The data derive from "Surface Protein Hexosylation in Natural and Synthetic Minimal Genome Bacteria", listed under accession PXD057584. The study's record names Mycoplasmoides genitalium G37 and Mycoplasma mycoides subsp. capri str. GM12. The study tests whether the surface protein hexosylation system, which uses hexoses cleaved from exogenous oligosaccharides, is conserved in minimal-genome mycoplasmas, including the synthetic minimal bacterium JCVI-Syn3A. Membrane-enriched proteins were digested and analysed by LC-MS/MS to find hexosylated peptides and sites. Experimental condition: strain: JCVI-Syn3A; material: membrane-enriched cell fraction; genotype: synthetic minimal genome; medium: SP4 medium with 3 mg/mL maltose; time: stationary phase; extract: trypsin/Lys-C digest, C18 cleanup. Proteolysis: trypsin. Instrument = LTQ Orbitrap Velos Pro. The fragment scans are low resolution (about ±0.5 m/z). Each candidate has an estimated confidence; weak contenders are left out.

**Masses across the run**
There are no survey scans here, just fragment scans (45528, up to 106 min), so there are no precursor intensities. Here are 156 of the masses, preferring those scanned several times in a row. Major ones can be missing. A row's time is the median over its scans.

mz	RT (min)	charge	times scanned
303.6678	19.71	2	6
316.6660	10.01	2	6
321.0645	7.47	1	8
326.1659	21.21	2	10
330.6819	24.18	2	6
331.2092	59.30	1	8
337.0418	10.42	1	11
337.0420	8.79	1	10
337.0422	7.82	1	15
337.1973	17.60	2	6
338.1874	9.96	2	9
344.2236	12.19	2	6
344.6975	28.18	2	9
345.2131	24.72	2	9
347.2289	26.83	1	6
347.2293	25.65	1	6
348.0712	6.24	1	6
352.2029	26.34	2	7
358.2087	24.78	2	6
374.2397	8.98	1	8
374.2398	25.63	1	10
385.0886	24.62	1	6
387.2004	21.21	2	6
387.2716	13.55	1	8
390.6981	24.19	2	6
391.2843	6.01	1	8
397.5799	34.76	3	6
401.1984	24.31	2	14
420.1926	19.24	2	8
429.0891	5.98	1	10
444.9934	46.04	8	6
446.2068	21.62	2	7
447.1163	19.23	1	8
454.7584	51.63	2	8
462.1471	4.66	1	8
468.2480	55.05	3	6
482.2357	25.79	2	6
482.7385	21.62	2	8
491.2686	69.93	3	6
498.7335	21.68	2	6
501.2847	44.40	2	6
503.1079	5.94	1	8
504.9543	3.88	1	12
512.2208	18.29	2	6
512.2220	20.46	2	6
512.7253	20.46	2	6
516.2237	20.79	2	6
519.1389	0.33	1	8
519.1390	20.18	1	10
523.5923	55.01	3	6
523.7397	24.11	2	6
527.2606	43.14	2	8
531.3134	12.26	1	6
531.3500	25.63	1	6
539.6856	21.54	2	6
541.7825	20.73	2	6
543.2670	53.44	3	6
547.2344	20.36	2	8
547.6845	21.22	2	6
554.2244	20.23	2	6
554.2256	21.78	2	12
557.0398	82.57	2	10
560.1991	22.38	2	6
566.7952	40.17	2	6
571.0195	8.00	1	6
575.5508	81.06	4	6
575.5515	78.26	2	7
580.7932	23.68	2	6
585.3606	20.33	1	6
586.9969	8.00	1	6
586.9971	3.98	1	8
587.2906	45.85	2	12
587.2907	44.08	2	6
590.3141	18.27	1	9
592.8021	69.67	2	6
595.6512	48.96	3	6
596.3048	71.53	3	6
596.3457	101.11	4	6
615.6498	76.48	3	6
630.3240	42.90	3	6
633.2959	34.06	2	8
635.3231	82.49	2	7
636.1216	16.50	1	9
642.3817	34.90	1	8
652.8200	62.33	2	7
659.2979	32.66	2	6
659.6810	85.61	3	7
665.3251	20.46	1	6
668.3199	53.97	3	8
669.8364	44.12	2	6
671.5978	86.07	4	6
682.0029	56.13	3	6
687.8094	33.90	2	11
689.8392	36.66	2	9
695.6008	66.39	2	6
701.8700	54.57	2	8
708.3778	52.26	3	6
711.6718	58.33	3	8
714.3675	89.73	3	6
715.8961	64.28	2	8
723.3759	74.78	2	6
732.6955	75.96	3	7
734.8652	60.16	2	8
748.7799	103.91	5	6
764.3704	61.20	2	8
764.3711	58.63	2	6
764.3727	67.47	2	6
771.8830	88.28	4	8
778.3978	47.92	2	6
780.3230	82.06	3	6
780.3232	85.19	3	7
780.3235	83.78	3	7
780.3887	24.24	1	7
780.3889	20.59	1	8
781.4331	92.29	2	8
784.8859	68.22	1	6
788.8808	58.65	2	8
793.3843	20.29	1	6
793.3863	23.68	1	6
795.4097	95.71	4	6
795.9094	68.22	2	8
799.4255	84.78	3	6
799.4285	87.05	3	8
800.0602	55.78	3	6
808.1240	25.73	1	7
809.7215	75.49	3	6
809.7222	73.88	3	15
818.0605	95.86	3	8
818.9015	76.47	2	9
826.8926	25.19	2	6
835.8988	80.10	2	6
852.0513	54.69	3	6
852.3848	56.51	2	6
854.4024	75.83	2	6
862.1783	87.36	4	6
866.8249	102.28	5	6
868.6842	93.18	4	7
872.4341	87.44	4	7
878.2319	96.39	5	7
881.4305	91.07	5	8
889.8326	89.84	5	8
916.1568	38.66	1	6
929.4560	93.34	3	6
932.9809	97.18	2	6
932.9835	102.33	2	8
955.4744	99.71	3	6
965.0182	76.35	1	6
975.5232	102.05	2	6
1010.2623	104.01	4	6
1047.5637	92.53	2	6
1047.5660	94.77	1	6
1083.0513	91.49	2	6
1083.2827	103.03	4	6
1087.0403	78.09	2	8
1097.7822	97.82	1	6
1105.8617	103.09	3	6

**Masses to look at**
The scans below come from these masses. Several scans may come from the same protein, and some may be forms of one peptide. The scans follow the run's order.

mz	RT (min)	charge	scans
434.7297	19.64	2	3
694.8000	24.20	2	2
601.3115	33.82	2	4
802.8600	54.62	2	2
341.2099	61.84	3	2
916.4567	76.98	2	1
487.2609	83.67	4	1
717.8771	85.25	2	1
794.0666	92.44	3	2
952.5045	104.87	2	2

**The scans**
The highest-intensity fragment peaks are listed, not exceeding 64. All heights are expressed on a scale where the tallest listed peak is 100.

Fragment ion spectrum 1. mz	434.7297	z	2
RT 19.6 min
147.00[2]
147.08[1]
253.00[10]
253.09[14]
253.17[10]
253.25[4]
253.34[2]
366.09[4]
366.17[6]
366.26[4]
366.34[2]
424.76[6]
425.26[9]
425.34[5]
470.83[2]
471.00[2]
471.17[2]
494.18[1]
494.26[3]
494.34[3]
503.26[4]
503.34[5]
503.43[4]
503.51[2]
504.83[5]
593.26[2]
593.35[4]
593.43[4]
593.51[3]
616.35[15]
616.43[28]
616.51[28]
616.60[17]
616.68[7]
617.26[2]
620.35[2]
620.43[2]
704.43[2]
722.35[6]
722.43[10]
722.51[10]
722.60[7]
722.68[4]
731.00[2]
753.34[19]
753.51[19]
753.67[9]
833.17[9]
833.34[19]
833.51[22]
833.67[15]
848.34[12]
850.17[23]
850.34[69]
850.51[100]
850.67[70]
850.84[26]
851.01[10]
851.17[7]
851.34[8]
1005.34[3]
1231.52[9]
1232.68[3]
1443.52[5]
Candidates, best first: {"DHLQVEK": 0.85, "something else": 0.15}
Source protein: Valine--tRNA ligase (valS, Q6MTU2, Mycoplasma mycoides)
Assigned peaks:
- 147.00: y1
- 503.34: y4
- 616.51: y5
- 753.51: y6
- 253.09: b2
- 366.17: b3
- 494.26: b4
- 593.43: b5
- 722.51: b6
- 704.43: b6-H2O

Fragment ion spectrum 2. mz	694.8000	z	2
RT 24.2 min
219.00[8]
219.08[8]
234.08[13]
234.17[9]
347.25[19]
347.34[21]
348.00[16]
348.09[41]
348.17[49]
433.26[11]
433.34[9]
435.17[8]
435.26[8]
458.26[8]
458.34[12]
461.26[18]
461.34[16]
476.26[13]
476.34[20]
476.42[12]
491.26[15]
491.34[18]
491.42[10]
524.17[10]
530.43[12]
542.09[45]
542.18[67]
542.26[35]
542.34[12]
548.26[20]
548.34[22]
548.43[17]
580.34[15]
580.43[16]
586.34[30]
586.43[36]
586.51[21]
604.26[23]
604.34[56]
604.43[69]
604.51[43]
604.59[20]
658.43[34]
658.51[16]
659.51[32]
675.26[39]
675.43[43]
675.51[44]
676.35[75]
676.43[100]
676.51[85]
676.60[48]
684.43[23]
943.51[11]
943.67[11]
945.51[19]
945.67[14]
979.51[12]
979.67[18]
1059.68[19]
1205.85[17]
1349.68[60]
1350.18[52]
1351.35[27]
Candidates, best first: not identified

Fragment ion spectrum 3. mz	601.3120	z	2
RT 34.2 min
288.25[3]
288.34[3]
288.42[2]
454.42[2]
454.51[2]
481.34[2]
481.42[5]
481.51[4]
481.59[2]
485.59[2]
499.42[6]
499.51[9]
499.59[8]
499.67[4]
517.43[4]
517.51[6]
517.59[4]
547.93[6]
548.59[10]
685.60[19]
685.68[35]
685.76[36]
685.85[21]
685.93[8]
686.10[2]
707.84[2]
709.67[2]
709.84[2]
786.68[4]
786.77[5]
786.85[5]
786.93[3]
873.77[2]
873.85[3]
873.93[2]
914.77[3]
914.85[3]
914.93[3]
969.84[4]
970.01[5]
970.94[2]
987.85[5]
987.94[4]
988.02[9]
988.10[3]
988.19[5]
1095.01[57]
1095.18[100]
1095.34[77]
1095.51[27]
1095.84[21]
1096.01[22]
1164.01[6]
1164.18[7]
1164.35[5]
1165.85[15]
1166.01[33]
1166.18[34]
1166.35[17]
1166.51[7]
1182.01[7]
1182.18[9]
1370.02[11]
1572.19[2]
Candidates, best first: {"LTNSTPGQDIR": 0.55, "something else": 0.45}
Source protein: Valine--tRNA ligase (valS, Q6MTU2, Mycoplasma mycoides), if the peptide is right
Assigned peaks:
- 288.34: y2
- 685.76: y6
- 786.77: y7
- 873.85: y8
- 987.85: y9
- 517.51: b5
- 914.85: b9
- 969.84: y9-H2O
- 499.51: b5-H2O

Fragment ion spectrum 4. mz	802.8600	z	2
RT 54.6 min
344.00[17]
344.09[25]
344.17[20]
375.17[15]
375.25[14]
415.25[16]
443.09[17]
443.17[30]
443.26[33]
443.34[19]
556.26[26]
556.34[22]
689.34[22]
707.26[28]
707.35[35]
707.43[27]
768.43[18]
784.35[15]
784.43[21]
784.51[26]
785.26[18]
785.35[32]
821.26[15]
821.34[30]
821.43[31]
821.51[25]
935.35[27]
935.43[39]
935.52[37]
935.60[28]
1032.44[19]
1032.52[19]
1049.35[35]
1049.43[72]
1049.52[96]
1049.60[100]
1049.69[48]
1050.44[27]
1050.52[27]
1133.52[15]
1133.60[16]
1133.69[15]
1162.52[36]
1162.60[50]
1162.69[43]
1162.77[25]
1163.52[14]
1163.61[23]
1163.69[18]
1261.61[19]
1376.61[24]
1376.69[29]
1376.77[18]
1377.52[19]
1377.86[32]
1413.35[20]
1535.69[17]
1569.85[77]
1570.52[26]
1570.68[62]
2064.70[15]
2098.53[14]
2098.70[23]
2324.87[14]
Candidates, best first: {"PMDVINNNGC[+57.0215]DSLR": 0.99}
Source protein: Valine--tRNA ligase (valS, Q6MTU2, Mycoplasma mycoides)
Assigned peaks:
- 375.17: y3
- 707.35: y6
- 821.43: y7
- 935.43: y8
- 1049.60: y9
- 1162.60: y10
- 1261.61: y11
- 1376.69: y12
- 344.09: b3
- 443.26: b4
- 556.26: b5
- 784.51: b7
- 1032.44: y9-NH3
- 415.25: a4

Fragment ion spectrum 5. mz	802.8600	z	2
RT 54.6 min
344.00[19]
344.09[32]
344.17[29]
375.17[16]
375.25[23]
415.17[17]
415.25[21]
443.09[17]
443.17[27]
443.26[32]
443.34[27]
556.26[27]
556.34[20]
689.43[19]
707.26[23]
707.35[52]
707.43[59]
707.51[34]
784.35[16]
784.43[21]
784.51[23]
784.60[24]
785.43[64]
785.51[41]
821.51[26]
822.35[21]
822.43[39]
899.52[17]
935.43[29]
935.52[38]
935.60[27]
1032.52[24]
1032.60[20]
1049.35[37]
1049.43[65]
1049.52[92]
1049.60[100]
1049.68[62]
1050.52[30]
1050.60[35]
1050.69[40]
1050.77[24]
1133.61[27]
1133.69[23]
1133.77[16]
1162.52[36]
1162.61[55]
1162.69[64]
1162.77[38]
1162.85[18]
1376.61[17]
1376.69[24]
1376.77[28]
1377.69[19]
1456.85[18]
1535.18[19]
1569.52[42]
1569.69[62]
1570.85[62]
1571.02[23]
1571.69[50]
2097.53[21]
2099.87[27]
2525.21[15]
Same precursor as scan 4 and at about the same time. Recurring here: scan 4's b7, y3, y6, y7, y8, y9, y10 and y12.
Candidates, best first: {"PMDVINNNGC[+57.0215]DSLR": 0.90}
Source protein: Valine--tRNA ligase (valS, Q6MTU2, Mycoplasma mycoides)
Assigned peaks:
- 375.25: y3
- 707.43: y6
- 821.51: y7
- 935.52: y8
- 1049.60: y9
- 1162.69: y10
- 1376.77: y12
- 344.09: b3
- 443.26: b4
- 556.26: b5
- 784.60: b7
- 1032.52: y9-NH3
- 415.25: a4
- 1377.69: y12 iso1

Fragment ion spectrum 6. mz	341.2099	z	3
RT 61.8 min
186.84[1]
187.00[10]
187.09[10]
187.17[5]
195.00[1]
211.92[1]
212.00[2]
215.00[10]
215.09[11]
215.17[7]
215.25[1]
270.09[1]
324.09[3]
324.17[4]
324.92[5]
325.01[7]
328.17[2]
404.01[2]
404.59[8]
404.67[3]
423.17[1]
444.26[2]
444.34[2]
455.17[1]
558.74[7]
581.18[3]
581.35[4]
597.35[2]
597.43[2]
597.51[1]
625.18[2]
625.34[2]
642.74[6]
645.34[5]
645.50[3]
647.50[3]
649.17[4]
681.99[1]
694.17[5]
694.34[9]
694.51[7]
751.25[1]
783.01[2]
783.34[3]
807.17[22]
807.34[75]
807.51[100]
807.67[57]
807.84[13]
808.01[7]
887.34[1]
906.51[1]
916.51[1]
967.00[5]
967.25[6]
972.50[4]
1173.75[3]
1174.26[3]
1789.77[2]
Candidates, best first: {"DVLIHGLVR": 0.90}
Source protein: Valine--tRNA ligase (valS, Q6MTU2, Mycoplasma mycoides)
Assigned peaks:
- 444.26: y4
- 581.35: y5
- 694.34: y6
- 807.51: y7
- 404.59: y7++
- 906.51: y8
- 215.09: b2
- 328.17: b3
- 187.09: a2

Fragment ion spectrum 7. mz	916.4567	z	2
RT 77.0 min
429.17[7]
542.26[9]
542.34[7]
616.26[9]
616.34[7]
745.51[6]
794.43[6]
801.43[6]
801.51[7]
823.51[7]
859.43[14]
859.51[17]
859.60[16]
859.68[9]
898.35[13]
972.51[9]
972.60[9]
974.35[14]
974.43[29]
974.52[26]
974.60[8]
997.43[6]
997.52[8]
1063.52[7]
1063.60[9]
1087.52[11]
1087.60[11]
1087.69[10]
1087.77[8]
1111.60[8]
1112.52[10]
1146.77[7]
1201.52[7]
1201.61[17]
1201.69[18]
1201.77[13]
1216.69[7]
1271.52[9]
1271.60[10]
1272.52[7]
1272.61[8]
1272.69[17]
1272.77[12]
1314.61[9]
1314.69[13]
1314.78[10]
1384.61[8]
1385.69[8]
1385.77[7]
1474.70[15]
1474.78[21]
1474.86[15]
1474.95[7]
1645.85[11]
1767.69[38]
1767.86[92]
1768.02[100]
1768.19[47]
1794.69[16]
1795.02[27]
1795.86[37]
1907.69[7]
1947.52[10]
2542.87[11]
Candidates, best first: {"M[+15.9949]PIC[+57.0215]LNIDGSVNQLGGK": 0.90}
Source protein: Valine--tRNA ligase (valS, Q6MTU2, Mycoplasma mycoides)
Assigned peaks:
- 616.26: y6
- 859.51: y9
- 974.43: y10
- 1087.52: y11
- 1201.69: y12
- 1314.69: y13
- 1474.78: y14
- 794.43: y15++
- 745.51: b6
- 1216.69: b11

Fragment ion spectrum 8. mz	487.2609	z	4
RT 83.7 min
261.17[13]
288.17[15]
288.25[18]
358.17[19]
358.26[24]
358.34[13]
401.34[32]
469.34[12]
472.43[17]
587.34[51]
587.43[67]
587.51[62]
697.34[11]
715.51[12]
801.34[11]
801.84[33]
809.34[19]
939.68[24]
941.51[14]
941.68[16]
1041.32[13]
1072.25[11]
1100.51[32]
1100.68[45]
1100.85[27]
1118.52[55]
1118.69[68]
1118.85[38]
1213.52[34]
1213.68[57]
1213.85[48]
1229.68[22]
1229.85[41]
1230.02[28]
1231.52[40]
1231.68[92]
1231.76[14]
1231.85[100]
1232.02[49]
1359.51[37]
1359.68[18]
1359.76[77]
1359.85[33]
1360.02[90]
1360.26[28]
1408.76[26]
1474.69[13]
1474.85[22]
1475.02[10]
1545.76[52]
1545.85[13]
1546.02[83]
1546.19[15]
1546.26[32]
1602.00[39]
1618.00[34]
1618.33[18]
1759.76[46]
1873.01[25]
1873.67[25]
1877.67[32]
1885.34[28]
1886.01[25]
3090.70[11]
Candidates, best first: {"LHIGHAWDTSLQDAIIR": 0.90}
Source protein: Valine--tRNA ligase (valS, Q6MTU2, Mycoplasma mycoides)
Assigned peaks:
- 288.25: y2
- 401.34: y3
- 472.43: y4
- 587.43: y5
- 715.51: y6
- 358.26: y6++
- 1118.69: b10
- 1231.85: b11
- 1360.02: b12
- 1474.85: b13
- 1546.02: b14
- 697.34: y6-H2O
- 1100.68: b10-H2O
- 1213.68: b11-H2O

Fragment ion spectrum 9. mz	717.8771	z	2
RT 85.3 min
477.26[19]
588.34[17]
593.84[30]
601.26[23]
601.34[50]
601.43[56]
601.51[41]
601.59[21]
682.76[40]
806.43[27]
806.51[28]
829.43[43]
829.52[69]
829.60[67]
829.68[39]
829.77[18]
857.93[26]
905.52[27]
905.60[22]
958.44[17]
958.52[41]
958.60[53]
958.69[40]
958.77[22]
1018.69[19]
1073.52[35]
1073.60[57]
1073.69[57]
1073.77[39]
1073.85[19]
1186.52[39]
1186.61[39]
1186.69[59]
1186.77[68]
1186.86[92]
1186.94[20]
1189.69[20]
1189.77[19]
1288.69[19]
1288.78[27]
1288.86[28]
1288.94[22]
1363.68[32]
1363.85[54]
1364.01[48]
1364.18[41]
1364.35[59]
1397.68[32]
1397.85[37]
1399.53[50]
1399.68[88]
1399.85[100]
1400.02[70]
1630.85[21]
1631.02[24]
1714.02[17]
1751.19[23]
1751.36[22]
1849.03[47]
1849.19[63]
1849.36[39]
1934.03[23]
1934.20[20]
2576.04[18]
Candidates, best first: {"FTLDEDINQIVK": 0.90}
Source protein: Valine--tRNA ligase (valS, Q6MTU2, Mycoplasma mycoides)
Assigned peaks:
- 601.43: y5
- 829.52: y7
- 958.60: y8
- 1073.69: y9
- 1186.86: y10
- 593.84: y10++
- 477.26: b4
- 1189.69: b10
- 1288.86: b11
- 588.34: b5-H2O
- 806.51: a7

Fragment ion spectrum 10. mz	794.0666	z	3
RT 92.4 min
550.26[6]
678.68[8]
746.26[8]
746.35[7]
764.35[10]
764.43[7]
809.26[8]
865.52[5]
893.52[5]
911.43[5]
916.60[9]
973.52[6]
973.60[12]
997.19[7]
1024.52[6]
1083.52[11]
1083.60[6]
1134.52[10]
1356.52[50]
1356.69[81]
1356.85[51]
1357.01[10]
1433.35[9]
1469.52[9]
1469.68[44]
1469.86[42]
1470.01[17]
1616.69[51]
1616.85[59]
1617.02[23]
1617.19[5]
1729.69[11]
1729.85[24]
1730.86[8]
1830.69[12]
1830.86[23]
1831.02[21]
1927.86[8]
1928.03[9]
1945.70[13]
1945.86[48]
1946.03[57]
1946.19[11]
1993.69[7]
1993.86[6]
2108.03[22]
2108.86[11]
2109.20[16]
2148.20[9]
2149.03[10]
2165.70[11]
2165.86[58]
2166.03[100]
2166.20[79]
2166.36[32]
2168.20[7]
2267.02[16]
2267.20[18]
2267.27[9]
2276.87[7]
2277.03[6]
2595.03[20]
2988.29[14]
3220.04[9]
Candidates, best first: {"LTGYDTLFLPGMDHSGISTQVK": 0.90}
Source protein: Valine--tRNA ligase (valS, Q6MTU2, Mycoplasma mycoides)
Assigned peaks:
- 1356.69: y13
- 678.68: y13++
- 1469.68: y14
- 1616.85: y15
- 809.26: y15++
- 1729.85: y16
- 865.52: y16++
- 1830.86: y17
- 1946.03: y18
- 973.60: y18++
- 2166.03: y20
- 1083.52: y20++
- 2267.20: y21
- 1134.52: y21++
- 550.26: b5
- 764.35: b7
- 911.43: b8
- 1024.52: b9
- 1928.03: y18-H2O
- 746.26: b7-H2O
- 893.52: b8-H2O
- 1730.86: y16 iso1

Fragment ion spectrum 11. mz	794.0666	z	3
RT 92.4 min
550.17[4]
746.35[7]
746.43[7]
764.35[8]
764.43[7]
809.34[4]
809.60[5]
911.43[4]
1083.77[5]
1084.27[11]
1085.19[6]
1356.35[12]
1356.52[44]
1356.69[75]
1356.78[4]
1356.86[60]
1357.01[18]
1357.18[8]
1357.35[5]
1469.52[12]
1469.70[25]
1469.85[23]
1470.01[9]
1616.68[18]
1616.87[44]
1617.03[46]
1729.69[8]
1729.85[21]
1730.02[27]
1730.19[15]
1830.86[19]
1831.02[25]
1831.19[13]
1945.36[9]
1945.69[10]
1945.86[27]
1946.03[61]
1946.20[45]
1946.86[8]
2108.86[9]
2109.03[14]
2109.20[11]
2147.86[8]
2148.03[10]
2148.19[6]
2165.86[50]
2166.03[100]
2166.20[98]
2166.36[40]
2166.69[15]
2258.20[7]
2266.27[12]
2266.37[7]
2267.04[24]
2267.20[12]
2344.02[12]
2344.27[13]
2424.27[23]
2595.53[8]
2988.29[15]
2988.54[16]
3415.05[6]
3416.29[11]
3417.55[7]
Same precursor as scan 10 and at about the same time. Shared peaks include that scan's y15, y15++, y16, y17, y18, y20, y20++ and y21.
Candidates, best first: {"LTGYDTLFLPGMDHSGISTQVK": 0.90}
Source protein: Valine--tRNA ligase (valS, Q6MTU2, Mycoplasma mycoides)
Assigned peaks:
- 1356.69: y13
- 1469.70: y14
- 1617.03: y15
- 809.34: y15++
- 1730.02: y16
- 1831.02: y17
- 1946.03: y18
- 2109.03: y19
- 2166.03: y20
- 1083.77: y20++
- 2267.04: y21
- 550.17: b5
- 764.35: b7
- 911.43: b8
- 2148.03: y20-H2O
- 746.43: b7-H2O

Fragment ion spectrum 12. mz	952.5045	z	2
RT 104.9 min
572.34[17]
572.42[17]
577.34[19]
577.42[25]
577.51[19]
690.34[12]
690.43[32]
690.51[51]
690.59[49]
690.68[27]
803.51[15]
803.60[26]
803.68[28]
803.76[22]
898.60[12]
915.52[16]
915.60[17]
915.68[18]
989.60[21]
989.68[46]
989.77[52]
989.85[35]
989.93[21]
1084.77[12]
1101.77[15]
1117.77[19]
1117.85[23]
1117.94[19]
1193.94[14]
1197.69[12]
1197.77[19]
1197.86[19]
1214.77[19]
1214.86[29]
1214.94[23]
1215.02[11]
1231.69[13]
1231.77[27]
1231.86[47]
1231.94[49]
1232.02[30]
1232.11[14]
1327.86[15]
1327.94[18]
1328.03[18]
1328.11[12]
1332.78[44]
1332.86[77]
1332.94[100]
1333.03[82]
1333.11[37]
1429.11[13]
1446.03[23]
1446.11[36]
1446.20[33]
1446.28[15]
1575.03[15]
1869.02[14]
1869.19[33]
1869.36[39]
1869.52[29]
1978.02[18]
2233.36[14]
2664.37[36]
Candidates, best first: {"TDLEITNQWILTQ[+0.9840]LSK": 0.85, "something else": 0.15}
Source protein: Valine--tRNA ligase (valS, Q6MTU2, Mycoplasma mycoides)
Assigned peaks:
- 577.42: y5
- 690.51: y6
- 803.68: y7
- 989.77: y8
- 1117.85: y9
- 1231.94: y10
- 1332.94: y11
- 1446.11: y12
- 1575.03: y13
- 572.42: b5
- 915.68: b8
- 1101.77: b9
- 1214.86: b10
- 1327.94: b11
- 898.60: b8-NH3
- 1084.77: b9-NH3
- 1197.77: b10-NH3
- 1429.11: b12 or y12-NH3

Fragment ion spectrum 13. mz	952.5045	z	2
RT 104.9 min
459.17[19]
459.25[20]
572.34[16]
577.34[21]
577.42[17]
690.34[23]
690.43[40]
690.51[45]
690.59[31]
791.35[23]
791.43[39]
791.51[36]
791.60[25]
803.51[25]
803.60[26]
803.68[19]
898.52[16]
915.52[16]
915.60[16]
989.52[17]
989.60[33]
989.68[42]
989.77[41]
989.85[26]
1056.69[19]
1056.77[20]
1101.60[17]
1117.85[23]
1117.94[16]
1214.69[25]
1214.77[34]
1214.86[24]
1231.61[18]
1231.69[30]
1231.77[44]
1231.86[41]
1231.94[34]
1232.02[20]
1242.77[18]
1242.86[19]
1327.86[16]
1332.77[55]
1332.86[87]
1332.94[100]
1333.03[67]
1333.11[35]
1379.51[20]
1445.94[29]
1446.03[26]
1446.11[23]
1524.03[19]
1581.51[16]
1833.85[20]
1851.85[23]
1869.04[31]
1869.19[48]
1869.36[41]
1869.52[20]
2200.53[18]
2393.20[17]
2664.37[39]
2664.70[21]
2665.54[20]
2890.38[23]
Same precursor as scan 12 and at about the same time. Recurring here: that scan's y5, y6, y7, y8, y9, y10, y11 and y12.
Candidates, best first: {"TDLEITNQWILTQ[+0.9840]LSK": 0.95}
Source protein: Valine--tRNA ligase (valS, Q6MTU2, Mycoplasma mycoides)
Assigned peaks:
- 577.34: y5
- 690.51: y6
- 803.60: y7
- 989.68: y8
- 1117.85: y9
- 1231.77: y10
- 1332.94: y11
- 1445.94: y12
- 459.25: b4
- 572.34: b5
- 915.60: b8
- 1101.60: b9
- 1214.77: b10
- 1327.86: b11
- 898.52: b8-NH3

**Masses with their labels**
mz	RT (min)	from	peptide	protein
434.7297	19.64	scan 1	DHLQVEK	valS
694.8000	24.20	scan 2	no label	-
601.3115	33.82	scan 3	LTNSTPGQDIR (uncertain)	valS, if the peptide is right
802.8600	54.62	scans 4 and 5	PMDVINNNGC[+57.0215]DSLR	valS
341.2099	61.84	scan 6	DVLIHGLVR	valS
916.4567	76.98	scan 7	M[+15.9949]PIC[+57.0215]LNIDGSVNQLGGK	valS
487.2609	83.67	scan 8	LHIGHAWDTSLQDAIIR	valS
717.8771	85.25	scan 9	FTLDEDINQIVK	valS
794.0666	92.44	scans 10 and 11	LTGYDTLFLPGMDHSGISTQVK	valS
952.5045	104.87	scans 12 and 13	TDLEITNQWILTQ[+0.9840]LSK	valS

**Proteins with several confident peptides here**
- Scans 1, 4, 5, 6, 7, 8, 9, 10, 11, 12 and 13: 8 peptides of Valine--tRNA ligase (valS, Q6MTU2, Mycoplasma mycoides). These scans cover residues 10-16, 52-68, 72-93, 146-157, 294-310, 509-517, 534-547 and 601-616 of its 872 residues. Scan 3 may belong here too.